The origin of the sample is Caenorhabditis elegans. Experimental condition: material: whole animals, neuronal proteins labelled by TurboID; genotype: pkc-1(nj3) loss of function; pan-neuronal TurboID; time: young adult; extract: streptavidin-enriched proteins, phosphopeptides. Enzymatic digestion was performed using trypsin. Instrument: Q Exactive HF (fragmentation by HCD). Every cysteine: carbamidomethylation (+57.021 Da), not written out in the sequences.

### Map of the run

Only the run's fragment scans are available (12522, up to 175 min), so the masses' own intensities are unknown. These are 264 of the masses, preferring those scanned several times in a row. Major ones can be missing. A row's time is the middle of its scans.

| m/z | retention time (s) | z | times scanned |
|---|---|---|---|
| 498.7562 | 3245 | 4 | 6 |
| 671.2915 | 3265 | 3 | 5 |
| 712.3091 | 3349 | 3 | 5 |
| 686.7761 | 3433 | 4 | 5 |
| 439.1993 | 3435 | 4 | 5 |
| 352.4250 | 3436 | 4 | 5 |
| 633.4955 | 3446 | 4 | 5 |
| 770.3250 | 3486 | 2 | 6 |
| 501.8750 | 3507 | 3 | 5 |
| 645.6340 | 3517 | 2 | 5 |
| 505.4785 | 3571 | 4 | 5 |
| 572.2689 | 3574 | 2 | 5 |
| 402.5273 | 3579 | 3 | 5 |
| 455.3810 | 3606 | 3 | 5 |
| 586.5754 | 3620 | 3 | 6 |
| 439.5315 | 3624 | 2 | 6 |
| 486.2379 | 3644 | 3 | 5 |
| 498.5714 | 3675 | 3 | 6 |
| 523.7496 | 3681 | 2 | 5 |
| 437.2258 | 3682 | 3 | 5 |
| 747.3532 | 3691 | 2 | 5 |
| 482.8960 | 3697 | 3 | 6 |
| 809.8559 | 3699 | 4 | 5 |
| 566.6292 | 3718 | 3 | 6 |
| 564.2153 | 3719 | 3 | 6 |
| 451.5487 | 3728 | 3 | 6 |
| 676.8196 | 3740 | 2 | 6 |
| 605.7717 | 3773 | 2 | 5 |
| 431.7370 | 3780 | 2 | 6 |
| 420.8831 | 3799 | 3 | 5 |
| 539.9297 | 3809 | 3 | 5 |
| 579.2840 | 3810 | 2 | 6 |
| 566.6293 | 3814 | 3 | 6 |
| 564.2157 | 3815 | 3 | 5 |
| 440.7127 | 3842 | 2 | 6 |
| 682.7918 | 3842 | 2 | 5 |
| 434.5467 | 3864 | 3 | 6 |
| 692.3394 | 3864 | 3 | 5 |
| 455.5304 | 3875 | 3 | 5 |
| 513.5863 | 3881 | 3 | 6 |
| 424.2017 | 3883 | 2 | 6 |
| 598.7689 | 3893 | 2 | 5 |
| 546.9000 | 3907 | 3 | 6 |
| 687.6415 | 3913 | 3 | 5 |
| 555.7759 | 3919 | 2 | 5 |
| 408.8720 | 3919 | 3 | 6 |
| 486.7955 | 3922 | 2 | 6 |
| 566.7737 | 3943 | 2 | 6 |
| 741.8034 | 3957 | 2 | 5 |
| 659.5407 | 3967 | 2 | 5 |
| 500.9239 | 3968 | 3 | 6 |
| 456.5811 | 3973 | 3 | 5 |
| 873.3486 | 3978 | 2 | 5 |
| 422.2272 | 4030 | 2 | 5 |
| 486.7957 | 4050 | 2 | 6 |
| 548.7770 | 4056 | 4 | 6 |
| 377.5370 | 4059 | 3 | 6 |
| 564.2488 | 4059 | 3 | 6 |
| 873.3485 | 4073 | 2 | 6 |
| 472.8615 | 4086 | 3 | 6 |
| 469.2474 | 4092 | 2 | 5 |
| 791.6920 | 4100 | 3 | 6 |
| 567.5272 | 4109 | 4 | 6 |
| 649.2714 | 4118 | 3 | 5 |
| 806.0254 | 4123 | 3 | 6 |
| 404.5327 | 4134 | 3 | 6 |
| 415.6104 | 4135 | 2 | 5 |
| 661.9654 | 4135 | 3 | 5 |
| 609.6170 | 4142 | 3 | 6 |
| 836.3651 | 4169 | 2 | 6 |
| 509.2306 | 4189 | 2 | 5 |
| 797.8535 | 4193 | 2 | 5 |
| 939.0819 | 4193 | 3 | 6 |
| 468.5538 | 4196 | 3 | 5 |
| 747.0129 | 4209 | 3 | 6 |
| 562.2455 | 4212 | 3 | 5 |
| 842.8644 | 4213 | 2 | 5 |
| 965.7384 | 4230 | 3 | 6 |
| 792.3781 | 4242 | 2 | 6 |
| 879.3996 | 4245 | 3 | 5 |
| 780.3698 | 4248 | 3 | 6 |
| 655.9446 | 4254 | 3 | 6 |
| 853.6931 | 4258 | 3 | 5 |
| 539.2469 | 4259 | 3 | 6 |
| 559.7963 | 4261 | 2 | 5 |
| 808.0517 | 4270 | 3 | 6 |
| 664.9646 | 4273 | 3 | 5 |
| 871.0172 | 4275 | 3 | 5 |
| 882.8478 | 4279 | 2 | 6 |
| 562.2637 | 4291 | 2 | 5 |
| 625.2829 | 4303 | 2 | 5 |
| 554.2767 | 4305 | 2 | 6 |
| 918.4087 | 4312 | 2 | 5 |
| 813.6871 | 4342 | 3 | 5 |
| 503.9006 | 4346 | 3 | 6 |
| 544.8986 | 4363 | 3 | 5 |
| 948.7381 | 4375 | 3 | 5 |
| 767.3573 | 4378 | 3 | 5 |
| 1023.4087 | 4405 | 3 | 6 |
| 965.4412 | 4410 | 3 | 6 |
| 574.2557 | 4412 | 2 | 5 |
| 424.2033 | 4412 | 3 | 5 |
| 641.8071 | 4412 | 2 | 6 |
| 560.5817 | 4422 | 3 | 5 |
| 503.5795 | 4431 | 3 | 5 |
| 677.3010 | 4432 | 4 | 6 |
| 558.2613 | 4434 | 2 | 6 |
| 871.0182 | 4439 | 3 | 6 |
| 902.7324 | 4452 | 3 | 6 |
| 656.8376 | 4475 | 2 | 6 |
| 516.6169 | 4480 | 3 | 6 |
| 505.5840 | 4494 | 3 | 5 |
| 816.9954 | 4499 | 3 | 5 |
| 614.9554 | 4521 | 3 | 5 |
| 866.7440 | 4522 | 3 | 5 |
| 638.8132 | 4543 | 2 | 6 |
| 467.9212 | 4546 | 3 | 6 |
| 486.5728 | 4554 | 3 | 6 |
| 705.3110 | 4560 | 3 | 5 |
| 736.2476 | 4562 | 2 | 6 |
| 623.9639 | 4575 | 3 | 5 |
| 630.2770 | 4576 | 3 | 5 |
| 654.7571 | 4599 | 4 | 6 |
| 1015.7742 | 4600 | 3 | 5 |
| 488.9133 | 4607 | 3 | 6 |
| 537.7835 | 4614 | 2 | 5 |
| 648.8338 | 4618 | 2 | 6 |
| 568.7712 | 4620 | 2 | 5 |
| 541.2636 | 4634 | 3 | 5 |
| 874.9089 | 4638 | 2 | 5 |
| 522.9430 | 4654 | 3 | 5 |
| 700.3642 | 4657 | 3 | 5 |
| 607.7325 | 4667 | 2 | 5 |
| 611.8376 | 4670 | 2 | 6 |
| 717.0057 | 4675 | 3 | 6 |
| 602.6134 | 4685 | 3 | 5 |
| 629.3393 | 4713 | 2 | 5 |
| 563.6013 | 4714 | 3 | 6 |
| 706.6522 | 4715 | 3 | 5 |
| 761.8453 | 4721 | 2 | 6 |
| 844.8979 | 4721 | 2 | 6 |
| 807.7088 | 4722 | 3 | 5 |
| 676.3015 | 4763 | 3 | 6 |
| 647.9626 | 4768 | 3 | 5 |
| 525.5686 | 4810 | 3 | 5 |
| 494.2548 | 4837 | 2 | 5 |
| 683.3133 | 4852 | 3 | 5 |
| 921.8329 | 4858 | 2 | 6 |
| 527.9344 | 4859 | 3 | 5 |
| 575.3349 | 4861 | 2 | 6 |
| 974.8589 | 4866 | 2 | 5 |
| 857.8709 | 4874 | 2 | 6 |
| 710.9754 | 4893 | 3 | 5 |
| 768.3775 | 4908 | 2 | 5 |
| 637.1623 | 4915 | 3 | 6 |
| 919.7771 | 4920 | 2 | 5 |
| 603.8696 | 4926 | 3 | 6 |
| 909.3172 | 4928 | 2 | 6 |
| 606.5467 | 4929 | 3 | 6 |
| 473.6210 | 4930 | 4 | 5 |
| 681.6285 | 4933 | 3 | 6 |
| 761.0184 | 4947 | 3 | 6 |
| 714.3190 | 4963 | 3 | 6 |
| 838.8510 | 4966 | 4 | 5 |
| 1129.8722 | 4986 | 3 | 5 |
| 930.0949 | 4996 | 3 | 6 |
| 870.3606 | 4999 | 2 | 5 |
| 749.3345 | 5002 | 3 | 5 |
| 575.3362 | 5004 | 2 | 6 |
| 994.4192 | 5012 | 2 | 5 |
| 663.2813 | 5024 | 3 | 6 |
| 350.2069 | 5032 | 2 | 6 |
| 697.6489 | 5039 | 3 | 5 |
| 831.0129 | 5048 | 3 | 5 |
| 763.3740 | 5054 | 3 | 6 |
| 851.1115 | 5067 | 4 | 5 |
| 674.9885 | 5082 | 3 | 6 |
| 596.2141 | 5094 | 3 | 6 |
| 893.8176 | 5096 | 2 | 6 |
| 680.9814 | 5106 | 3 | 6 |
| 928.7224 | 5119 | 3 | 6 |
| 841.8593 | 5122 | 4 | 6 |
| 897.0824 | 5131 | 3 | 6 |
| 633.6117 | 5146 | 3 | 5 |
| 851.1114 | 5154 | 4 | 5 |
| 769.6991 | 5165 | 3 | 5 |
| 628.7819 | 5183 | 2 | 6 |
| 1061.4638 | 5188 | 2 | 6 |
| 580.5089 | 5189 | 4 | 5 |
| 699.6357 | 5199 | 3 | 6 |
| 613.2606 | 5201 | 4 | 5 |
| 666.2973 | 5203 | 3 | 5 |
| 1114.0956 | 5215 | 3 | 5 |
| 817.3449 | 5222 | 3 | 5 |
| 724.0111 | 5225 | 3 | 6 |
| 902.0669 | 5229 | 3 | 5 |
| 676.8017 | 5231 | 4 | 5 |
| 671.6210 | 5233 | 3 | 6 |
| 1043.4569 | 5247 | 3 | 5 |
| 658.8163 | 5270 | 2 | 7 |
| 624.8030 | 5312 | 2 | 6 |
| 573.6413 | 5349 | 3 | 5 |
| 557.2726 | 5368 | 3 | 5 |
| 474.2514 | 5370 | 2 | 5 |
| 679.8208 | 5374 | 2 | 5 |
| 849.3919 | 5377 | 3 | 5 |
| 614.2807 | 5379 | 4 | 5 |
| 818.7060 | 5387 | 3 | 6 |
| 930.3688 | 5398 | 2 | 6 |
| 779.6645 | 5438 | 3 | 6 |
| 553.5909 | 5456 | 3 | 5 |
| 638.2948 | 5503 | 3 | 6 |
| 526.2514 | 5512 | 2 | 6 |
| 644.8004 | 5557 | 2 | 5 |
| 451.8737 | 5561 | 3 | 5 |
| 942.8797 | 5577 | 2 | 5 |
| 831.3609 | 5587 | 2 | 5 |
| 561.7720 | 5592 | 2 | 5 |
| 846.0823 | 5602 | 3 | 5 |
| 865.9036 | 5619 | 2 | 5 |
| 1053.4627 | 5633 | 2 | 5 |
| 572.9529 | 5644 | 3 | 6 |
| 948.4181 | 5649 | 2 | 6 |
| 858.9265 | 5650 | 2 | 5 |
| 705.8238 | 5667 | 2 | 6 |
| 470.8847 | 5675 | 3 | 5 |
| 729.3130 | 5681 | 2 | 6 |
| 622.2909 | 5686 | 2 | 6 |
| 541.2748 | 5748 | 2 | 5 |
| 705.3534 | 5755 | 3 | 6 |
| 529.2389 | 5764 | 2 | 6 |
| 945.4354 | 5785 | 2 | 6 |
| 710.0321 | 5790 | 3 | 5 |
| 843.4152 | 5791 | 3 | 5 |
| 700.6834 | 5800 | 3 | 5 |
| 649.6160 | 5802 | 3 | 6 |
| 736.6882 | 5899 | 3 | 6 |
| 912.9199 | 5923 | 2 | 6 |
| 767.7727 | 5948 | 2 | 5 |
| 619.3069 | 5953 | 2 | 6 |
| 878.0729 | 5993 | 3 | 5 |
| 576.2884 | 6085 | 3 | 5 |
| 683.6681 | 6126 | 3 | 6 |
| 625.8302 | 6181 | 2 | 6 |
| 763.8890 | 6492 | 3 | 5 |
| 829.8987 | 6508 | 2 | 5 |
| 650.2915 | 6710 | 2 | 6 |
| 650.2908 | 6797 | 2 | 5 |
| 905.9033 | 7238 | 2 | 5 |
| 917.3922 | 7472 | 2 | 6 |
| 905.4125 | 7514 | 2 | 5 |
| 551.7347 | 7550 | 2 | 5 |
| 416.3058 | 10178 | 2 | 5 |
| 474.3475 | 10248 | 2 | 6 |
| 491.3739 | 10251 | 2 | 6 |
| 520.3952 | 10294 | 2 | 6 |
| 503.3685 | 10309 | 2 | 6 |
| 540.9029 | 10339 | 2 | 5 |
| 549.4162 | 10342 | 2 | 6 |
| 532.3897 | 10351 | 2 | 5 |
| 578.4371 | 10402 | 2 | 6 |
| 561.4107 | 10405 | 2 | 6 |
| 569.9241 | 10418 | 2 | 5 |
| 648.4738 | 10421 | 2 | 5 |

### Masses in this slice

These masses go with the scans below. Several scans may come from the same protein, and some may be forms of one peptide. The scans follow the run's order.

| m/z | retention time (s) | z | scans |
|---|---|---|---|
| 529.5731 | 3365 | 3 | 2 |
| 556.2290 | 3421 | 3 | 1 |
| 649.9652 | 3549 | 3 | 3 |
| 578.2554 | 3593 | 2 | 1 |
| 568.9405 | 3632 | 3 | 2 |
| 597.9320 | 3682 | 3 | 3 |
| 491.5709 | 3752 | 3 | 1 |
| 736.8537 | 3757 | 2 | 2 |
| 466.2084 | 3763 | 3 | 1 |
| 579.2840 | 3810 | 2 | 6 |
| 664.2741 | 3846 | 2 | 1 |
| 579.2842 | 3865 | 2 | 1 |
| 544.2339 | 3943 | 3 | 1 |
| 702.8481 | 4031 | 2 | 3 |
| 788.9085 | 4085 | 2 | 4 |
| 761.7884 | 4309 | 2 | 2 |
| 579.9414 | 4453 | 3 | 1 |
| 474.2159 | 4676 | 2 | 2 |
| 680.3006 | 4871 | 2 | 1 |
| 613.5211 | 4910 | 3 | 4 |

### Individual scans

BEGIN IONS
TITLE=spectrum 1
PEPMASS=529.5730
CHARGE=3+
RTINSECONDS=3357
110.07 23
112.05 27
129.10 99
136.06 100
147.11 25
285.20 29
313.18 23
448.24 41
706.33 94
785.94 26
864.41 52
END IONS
Interpretation: KRGS(+79.97)VDSAEEATEK
Confidence in the match: 85%
Alternatives: none close
Protein: Desumoylating isopeptidase 1 homolog (F36D4.5, H2KZK4)
Ion assignments:
mz,ion
147.11,y1
448.24,y4
706.33,y6
285.20,b2
129.10,y1-H2O
313.18,b6-H3PO4 2+

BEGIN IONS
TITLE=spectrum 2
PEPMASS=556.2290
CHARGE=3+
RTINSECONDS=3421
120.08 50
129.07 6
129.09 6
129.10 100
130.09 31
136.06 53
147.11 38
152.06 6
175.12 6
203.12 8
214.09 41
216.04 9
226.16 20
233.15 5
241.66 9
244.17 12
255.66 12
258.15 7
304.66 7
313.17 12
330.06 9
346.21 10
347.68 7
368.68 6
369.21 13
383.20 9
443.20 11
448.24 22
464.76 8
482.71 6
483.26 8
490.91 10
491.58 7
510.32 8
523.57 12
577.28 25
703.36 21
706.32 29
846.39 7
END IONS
Compared with scan 1, the neutral mass is about 79.97 Da heavier. Shared peaks include that scan's y1, y4 and y6.
Interpretation: KRGS(+79.97)VDS(+79.97)AEEATEK
Confidence in the match: 90%
Alternatives: none close
Protein: Desumoylating isopeptidase 1 homolog (F36D4.5, H2KZK4)
Ion assignments:
mz,ion
147.11,y1
448.24,y4
577.28,y5
706.32,y6
129.10,y1-H2O
130.09,y1-NH3
258.15,y2-H2O
846.39,y8-H3PO4
510.32,b5-H3PO4
255.66,b5-H3PO4 2+
313.17,b6-H3PO4 2+
523.57,precursor-H3PO4 3+

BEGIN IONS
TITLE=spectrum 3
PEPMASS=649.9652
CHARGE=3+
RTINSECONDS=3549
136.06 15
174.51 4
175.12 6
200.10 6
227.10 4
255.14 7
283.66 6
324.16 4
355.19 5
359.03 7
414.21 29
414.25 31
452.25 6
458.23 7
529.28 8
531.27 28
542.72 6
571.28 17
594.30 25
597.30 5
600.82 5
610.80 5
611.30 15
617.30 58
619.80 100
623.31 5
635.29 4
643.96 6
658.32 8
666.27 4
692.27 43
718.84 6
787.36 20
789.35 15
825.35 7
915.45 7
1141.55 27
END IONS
Interpretation: RTSS(+79.97)PTPPEKEEDAAPR
Confidence in the match: 70%
Alternatives: RTS(+79.97)SPTPPEKEEDAAPR (15%); RT(+79.97)SSPTPPEKEEDAAPR (10%)
Protein: 5'-3' exoribonuclease 1 (xrn-1, Q9BHK7)
Ion assignments, assuming the first:
mz,ion
175.12,y1
414.25,y4
529.28,y5
658.32,y6
787.36,y7
915.45,y8
458.23,y8 2+
1141.55,y10
571.28,y10 2+
619.80,y11 2+
255.14,y2-NH3
610.80,y11-H2O 2+
414.21,b4-H3PO4
692.27,b6-H2O
355.19,b7-H3PO4 2+
617.30,precursor-H3PO4 3+
643.96,precursor-H2O 3+
227.10,PE internal
324.16,PPE internal
452.25,PPEK internal

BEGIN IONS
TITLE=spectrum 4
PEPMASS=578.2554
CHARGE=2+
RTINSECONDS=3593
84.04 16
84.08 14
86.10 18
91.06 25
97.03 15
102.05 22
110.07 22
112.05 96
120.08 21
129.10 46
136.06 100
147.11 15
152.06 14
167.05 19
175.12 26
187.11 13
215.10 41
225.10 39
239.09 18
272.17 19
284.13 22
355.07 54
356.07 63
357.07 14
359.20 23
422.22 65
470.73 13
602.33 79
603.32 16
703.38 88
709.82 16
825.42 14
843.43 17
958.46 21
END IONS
Interpretation: VDS(+79.97)ATGSVSPR
Confidence in the match: 99%
Alternatives: none close
Protein: pantothenate kinase (pnk-1, H2KYP7)
Ion assignments:
mz,ion
175.12,y1
272.17,y2
359.20,y3
602.33,y6
703.38,y7
215.10,b2
843.43,y9-H3PO4
422.22,y9-H3PO4 2+
958.46,y10-H3PO4
284.13,b3-H3PO4
187.11,a2

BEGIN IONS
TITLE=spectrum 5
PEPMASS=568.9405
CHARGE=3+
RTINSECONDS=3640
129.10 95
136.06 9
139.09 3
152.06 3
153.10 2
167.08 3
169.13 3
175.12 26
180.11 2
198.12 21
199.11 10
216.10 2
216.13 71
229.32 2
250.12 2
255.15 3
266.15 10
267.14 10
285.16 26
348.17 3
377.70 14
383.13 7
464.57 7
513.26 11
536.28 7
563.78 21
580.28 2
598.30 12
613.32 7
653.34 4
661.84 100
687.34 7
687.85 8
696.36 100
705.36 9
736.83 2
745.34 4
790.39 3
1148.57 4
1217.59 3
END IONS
Interpretation: SKS(+79.97)PVTGVDRPPGGDR
Confidence in the match: 99%
Alternatives: none close
Protein: C2H2-type domain-containing protein (CELE_F54D8.6, Q8MQ25)
Ion assignments:
mz,ion
175.12,y1
598.30,y6
377.70,y7 2+
513.26,y10 2+
563.78,y11 2+
613.32,y12 2+
661.84,y13 2+
745.34,y14 2+
216.13,b2
383.13,b3
580.28,y6-H2O
653.34,y13-NH3 2+
696.36,y14-H3PO4 2+
736.83,y14-NH3 2+
198.12,b2-H2O
199.11,b2-NH3
285.16,b3-H3PO4
536.28,precursor-H3PO4 3+

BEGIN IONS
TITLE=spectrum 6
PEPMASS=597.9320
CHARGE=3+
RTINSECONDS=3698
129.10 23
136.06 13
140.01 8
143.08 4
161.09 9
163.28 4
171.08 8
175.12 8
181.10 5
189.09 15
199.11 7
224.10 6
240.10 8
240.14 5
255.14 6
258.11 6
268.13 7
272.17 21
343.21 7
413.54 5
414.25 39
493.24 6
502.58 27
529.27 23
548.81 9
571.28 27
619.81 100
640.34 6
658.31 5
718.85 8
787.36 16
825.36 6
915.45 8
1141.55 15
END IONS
Interpretation: TSS(+79.97)PTPPEKEEDAAPR
Confidence in the match: 85%
Alternatives: TS(+79.97)SPTPPEKEEDAAPR (5%)
Protein: 5'-3' exoribonuclease 1 (xrn-1, Q9BHK7)
Ion assignments, assuming the first:
mz,ion
175.12,y1
272.17,y2
343.21,y3
414.25,y4
529.27,y5
658.31,y6
787.36,y7
915.45,y8
1141.55,y10
571.28,y10 2+
619.81,y11 2+
718.85,y13 2+
189.09,b2
255.14,y2-NH3
171.08,b2-H2O
258.11,b3-H3PO4
161.09,a2
143.08,AA internal
181.10,PT-H2O internal
199.11,PT internal
240.14,AAP internal

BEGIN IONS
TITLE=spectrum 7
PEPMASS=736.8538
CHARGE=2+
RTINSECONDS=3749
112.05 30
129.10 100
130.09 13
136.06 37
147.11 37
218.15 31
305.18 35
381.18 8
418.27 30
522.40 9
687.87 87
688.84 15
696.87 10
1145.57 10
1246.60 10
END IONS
Interpretation: KTLNQS(+79.97)STDLSAK
Confidence in the match: 35%
Alternatives: KTLNQSS(+79.97)TDLSAK (35%); KTLNQSST(+79.97)DLSAK (20%); KT(+79.97)LNQSSTDLSAK (10%)
Protein: Eukaryotic elongation factor 2 kinase (efk-1, O01991)
Ion assignments, assuming the first:
mz,ion
147.11,y1
218.15,y2
305.18,y3
418.27,y4
129.10,y1-H2O
130.09,y1-NH3
1145.57,y11-H3PO4
1246.60,y12-H3PO4
687.87,precursor-H3PO4 2+

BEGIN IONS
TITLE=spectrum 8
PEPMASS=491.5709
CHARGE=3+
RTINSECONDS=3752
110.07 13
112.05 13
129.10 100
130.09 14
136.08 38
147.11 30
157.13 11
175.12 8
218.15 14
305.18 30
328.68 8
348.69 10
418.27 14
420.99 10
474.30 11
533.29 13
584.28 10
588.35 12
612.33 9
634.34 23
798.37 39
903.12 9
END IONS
Interpretation: KTLNQS(+79.97)STDLSAK
Confidence in the match: 50%
Alternatives: KTLNQSS(+79.97)TDLSAK (25%); KT(+79.97)LNQSSTDLSAK (25%)
Protein: Eukaryotic elongation factor 2 kinase (efk-1, O01991)
Ion assignments, assuming the first:
mz,ion
147.11,y1
218.15,y2
305.18,y3
418.27,y4
533.29,y5
634.34,y6
129.10,y1-H2O
130.09,y1-NH3

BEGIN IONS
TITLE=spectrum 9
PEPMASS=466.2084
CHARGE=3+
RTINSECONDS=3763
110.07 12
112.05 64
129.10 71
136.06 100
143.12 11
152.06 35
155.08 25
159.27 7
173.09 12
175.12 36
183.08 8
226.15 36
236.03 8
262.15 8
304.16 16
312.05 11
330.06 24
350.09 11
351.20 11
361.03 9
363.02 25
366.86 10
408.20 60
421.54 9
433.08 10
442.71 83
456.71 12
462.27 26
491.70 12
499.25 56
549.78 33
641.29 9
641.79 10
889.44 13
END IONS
Interpretation: not identified

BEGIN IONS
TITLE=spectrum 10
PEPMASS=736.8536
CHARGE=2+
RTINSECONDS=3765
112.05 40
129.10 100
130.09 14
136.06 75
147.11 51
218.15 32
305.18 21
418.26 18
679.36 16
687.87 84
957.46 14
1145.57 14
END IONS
Interpretation: KTLNQS(+79.97)STDLSAK
Confidence in the match: 35%
Alternatives: KTLNQSS(+79.97)TDLSAK (35%); KTLNQSST(+79.97)DLSAK (15%); KT(+79.97)LNQSSTDLSAK (5%)
Protein: Eukaryotic elongation factor 2 kinase (efk-1, O01991)
Ion assignments, assuming the first:
mz,ion
147.11,y1
218.15,y2
305.18,y3
418.26,y4
129.10,y1-H2O
130.09,y1-NH3
1145.57,y11-H3PO4
957.46,b9-H3PO4
687.87,precursor-H3PO4 2+

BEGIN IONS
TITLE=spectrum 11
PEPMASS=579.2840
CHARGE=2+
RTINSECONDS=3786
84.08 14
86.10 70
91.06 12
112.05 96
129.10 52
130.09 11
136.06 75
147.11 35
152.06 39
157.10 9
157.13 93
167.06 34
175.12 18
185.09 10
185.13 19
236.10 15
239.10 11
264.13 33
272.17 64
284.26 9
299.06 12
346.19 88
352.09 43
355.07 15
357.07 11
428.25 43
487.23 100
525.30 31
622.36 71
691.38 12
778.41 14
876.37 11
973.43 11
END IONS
Interpretation: ALPSS(+79.97)PPPPSK
Confidence in the match: 95%
Alternatives: none close
Protein: 5'-3' exoribonuclease 1 (xrn-1, Q9BHK7)
Ion assignments:
mz,ion
147.11,y1
428.25,y4
525.30,y5
622.36,y6
876.37,y8
973.43,y9
487.23,y9 2+
185.13,b2
129.10,y1-H2O
130.09,y1-NH3
691.38,y7-H3PO4
346.19,y7-H3PO4 2+
778.41,y8-H3PO4
157.13,a2
157.10,PS-CO internal
185.09,PS internal
352.09,PSS(+79.97) internal
84.08,immonium K-NH3
86.10,immonium L/I

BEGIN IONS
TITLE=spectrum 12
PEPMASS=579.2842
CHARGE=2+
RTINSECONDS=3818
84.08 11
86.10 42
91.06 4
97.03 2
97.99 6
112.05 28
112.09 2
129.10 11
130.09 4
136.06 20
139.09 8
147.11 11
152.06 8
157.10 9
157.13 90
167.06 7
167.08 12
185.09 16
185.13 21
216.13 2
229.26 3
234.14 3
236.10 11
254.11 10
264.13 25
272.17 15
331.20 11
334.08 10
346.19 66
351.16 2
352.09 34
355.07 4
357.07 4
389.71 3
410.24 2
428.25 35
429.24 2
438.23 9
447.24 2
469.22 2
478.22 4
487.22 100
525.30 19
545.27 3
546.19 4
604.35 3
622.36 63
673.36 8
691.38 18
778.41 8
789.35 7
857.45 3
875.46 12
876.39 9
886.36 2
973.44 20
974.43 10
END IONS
The same precursor as scan 11. Shared peaks include that scan's b2, y1, y4, y5, y6, y8, y9 and y9 2+.
Interpretation: ALPSS(+79.97)PPPPSK
Confidence in the match: 99%
Alternatives: none close
Protein: 5'-3' exoribonuclease 1 (xrn-1, Q9BHK7)
Ion assignments:
mz,ion
147.11,y1
234.14,y2
331.20,y3
428.25,y4
525.30,y5
622.36,y6
789.35,y7
876.39,y8
973.44,y9
487.22,y9 2+
185.13,b2
129.10,y1-H2O
130.09,y1-NH3
216.13,y2-H2O
410.24,y4-H2O
604.35,y6-H2O
691.38,y7-H3PO4
346.19,y7-H3PO4 2+
778.41,y8-H3PO4
389.71,y8-H3PO4 2+
875.46,y9-H3PO4
478.22,y9-H2O 2+
438.23,b5-H3PO4
157.13,a2
157.10,PS-CO internal
167.08,PS-H2O internal
185.09,PS internal
334.08,PSS(+79.97)-H2O internal
352.09,PSS(+79.97) internal
84.08,immonium K-NH3
86.10,immonium L/I

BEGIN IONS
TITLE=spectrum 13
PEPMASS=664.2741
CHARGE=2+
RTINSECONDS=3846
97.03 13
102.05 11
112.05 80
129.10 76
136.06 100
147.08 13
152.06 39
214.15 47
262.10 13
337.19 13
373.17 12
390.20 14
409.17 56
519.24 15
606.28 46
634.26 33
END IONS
Interpretation: QIS(+79.97)DAVDEKDQ
Confidence in the match: 99%
Alternatives: none close
Protein: RNA polymerase II subunit A C-terminal domain phosphatase (fcp-1, Q95QG8)
Ion assignments:
mz,ion
147.08,y1
262.10,y2
390.20,y3
519.24,y4
634.26,y5
373.17,y3-NH3
214.15,a2
102.05,immonium E

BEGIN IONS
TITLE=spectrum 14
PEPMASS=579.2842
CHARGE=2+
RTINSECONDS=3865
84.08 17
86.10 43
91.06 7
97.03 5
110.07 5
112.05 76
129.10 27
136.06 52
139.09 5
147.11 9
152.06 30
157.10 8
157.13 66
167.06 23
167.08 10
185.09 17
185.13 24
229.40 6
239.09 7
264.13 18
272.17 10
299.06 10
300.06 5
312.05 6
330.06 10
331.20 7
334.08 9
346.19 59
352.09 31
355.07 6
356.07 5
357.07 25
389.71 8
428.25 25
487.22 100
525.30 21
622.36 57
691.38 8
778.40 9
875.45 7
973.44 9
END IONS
Same precursor as scan 12. The peaks in common include that scan's b2, y1, y3, y4, y5, y6, y9 and y9 2+.
Interpretation: ALPSS(+79.97)PPPPSK
Confidence in the match: 95%
Alternatives: none close
Protein: 5'-3' exoribonuclease 1 (xrn-1, Q9BHK7)
Ion assignments:
mz,ion
147.11,y1
331.20,y3
428.25,y4
525.30,y5
622.36,y6
973.44,y9
487.22,y9 2+
185.13,b2
129.10,y1-H2O
691.38,y7-H3PO4
346.19,y7-H3PO4 2+
778.40,y8-H3PO4
389.71,y8-H3PO4 2+
875.45,y9-H3PO4
157.13,a2
157.10,PS-CO internal
167.08,PS-H2O internal
185.09,PS internal
334.08,PSS(+79.97)-H2O internal
352.09,PSS(+79.97) internal
84.08,immonium K-NH3
86.10,immonium L/I

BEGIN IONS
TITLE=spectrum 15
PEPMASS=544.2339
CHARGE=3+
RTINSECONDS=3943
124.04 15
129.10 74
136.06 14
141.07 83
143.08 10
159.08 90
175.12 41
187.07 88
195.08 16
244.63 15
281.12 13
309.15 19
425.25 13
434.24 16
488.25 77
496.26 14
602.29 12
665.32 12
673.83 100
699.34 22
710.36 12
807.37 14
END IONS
Interpretation: GESTSRFS(+79.97)PNPSER
Confidence in the match: 50%
Alternatives: GESTS(+79.97)RFSPNPSER (15%); GES(+79.97)TSRFSPNPSER (15%); GEST(+79.97)SRFSPNPSER (10%)
Protein: Inhibitor of growth protein (ing-3, Q9XWJ8)
Ion assignments, assuming the first:
mz,ion
175.12,y1
488.25,y4
244.63,y4 2+
602.29,y5
699.34,y6
187.07,b2
673.83,y12-H3PO4 2+
159.08,a2
309.15,PNP internal

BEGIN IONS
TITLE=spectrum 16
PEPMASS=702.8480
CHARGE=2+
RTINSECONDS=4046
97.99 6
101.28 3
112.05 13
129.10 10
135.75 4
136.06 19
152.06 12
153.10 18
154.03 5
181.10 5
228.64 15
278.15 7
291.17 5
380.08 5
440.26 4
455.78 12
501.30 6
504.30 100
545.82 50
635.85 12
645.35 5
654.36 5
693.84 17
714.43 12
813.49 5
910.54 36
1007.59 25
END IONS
Interpretation: EST(+79.97)PPVGRPLGSK
Confidence in the match: 95%
Alternatives: none close
Protein: RNA polymerase II subunit A C-terminal domain phosphatase (fcp-1, Q95QG8)
Ion assignments:
mz,ion
291.17,y3
501.30,y5
714.43,y7
813.49,y8
910.54,y9
455.78,y9 2+
1007.59,y10
504.30,y10 2+
129.10,y1-H2O
545.82,y11-H3PO4 2+
380.08,b3-H2O
693.84,precursor-H2O 2+

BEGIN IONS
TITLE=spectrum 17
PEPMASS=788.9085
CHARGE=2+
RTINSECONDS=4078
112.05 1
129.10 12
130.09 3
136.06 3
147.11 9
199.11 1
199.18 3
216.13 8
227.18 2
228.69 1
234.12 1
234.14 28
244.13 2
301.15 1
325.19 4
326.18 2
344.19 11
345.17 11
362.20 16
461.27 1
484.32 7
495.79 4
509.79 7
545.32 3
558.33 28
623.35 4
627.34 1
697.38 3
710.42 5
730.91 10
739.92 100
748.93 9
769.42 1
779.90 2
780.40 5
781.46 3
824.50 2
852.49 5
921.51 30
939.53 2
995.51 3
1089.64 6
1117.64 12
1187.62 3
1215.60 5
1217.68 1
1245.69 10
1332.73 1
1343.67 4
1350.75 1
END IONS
Interpretation: LLTRPEAAS(+79.97)PVQSK
Confidence in the match: 99%
Alternatives: none close
Protein: CCR4-NOT transcription complex subunit let-711 (let-711, Q20937)
Ion assignments:
mz,ion
147.11,y1
234.14,y2
362.20,y3
461.27,y4
558.33,y5
227.18,b2
484.32,b4
710.42,b6
781.46,b7
852.49,b8
1215.60,b11
1343.67,b12
129.10,y1-H2O
130.09,y1-NH3
216.13,y2-H2O
344.19,y3-H2O
345.17,y3-NH3
627.34,y6-H3PO4
769.42,y8-H3PO4
995.51,y10-H3PO4
921.51,b9-H3PO4
509.79,b10-H3PO4 2+
1117.64,b11-H3PO4
1245.69,b12-H3PO4
623.35,b12-H3PO4 2+
1332.73,b13-H3PO4
199.18,a2
824.50,a8
1187.62,a11
739.92,precursor-H3PO4 2+
779.90,precursor-H2O 2+
780.40,precursor-NH3 2+
325.19,PVQ internal

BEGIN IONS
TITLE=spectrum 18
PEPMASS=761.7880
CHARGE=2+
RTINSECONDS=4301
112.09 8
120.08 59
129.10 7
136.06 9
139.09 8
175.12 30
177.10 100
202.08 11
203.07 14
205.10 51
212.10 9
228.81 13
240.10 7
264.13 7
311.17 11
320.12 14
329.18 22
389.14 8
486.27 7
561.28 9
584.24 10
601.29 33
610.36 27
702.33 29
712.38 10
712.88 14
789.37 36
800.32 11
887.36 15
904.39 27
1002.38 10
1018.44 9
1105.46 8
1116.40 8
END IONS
Interpretation: GFDSNDSTDS(+79.97)LER
Confidence in the match: 99%
Alternatives: none close
Protein: GPS domain-containing protein (fmil-1, U4PMB9)
Ion assignments:
mz,ion
175.12,y1
800.32,y6
887.36,y7
1002.38,y8
205.10,b2
320.12,b3
486.27,y4-H3PO4
601.29,y5-H3PO4
702.33,y6-H3PO4
789.37,y7-H3PO4
904.39,y8-H3PO4
1018.44,y9-H3PO4
389.14,b4-H2O
177.10,a2
202.08,SN internal
203.07,DS internal
112.09,immonium R-NH3
120.08,immonium F

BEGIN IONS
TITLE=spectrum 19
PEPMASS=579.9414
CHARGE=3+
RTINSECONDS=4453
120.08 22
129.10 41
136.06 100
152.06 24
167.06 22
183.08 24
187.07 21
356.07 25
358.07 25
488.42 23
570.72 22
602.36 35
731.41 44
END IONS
Interpretation: DAS(+79.97)PEKTPTESVQLR
Confidence in the match: 30%
Alternatives: DASPEKT(+79.97)PTESVQLR (30%)
Protein: Partitioning defective protein 3 (par-3, Q17353), if the peptide is right
Ion assignments, assuming the first:
mz,ion
602.36,y5
731.41,y6
187.07,b2

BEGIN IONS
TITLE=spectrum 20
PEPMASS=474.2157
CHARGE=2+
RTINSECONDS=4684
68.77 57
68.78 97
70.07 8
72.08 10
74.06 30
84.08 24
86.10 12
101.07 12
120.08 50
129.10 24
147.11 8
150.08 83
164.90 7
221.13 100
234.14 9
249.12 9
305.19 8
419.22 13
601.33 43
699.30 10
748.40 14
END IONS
Interpretation: TFS(+79.97)LNASK
Confidence in the match: 95%
Alternatives: none close
Protein: Eukaryotic elongation factor 2 kinase (efk-1, O01991)
Ion assignments:
mz,ion
147.11,y1
234.14,y2
305.19,y3
419.22,y4
699.30,y6
249.12,b2
129.10,y1-H2O
601.33,y6-H3PO4
748.40,y7-H3PO4
74.06,a1
221.13,a2
84.08,immonium K-NH3
86.10,immonium L/I
120.08,immonium F

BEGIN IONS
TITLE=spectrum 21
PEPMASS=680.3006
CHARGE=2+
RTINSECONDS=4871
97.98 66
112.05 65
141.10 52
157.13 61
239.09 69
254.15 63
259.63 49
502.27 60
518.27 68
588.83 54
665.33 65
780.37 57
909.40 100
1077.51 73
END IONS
Interpretation: ALS(+79.97)VEDYGAAQR
Confidence in the match: 99%
Alternatives: none close
Protein: Potassium channel domain-containing protein (twk-34, G5EGD4)
Ion assignments:
mz,ion
502.27,y5
665.33,y6
780.37,y7
909.40,y8
1077.51,y10-H3PO4
254.15,b3-H3PO4
157.13,a2

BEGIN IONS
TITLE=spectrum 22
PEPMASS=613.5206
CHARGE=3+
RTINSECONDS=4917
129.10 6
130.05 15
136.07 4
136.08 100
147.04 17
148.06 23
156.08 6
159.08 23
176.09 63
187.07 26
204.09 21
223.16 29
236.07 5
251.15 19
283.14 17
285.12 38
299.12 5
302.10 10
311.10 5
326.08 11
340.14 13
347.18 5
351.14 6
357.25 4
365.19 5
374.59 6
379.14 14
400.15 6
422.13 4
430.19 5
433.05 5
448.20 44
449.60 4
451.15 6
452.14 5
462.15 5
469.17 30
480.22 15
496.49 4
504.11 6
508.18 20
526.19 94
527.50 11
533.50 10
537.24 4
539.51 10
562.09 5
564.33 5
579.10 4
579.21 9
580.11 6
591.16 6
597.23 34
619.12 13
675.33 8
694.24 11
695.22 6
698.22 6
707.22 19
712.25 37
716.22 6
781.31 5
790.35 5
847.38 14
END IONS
Interpretation: unidentified

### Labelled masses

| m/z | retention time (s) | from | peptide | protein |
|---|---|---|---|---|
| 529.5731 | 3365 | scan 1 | KRGS(+79.97)VDSAEEATEK | F36D4.5 |
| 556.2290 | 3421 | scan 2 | KRGS(+79.97)VDS(+79.97)AEEATEK | F36D4.5 |
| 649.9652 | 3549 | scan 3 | RTSS(+79.97)PTPPEKEEDAAPR (site uncertain) | xrn-1 |
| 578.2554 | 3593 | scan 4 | VDS(+79.97)ATGSVSPR | pnk-1 |
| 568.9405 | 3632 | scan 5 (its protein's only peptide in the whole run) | SKS(+79.97)PVTGVDRPPGGDR | C2H2-type domain-containing protein (Q8MQ25) (rests on one peptide) |
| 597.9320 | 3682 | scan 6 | TSS(+79.97)PTPPEKEEDAAPR (site uncertain) | xrn-1 |
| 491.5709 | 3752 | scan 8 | KTLNQS(+79.97)STDLSAK (site uncertain) | efk-1 |
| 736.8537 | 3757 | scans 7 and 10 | KTLNQS(+79.97)STDLSAK (site uncertain) | efk-1 |
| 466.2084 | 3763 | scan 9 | unknown | - |
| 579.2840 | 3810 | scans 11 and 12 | ALPSS(+79.97)PPPPSK | xrn-1 |
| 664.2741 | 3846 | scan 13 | QIS(+79.97)DAVDEKDQ | fcp-1 |
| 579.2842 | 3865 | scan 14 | ALPSS(+79.97)PPPPSK | xrn-1 |
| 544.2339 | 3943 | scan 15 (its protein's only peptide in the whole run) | GESTSRFS(+79.97)PNPSER (site uncertain) | ing-3 (rests on one peptide) |
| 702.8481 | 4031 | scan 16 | EST(+79.97)PPVGRPLGSK | fcp-1 |
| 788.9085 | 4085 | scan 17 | LLTRPEAAS(+79.97)PVQSK | let-711 |
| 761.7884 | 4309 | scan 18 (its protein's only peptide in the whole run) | GFDSNDSTDS(+79.97)LER | fmil-1 (rests on one peptide) |
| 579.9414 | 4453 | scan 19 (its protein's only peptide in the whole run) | DAS(+79.97)PEKTPTESVQLR (only a guess) | par-3, if the peptide is right (rests on one peptide) |
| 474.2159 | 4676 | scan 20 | TFS(+79.97)LNASK | efk-1 |
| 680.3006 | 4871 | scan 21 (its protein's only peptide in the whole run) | ALS(+79.97)VEDYGAAQR | twk-34 (rests on one peptide) |
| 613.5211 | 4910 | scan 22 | unknown | - |

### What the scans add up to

- Scans 3, 6, 11, 12 and 14: 3 peptides of 5'-3' exoribonuclease 1 (xrn-1, Q9BHK7). These scans cover residues 1533-1560 of its 1591 residues.
- Scans 7, 8, 10 and 20: 2 peptides of Eukaryotic elongation factor 2 kinase (efk-1, O01991). These scans cover residues 25-32 and 367-379 of its 768 residues.
- Scans 13 and 16: 2 peptides of RNA polymerase II subunit A C-terminal domain phosphatase (fcp-1, Q95QG8). These scans cover residues 446-458 and 649-659 of its 659 residues.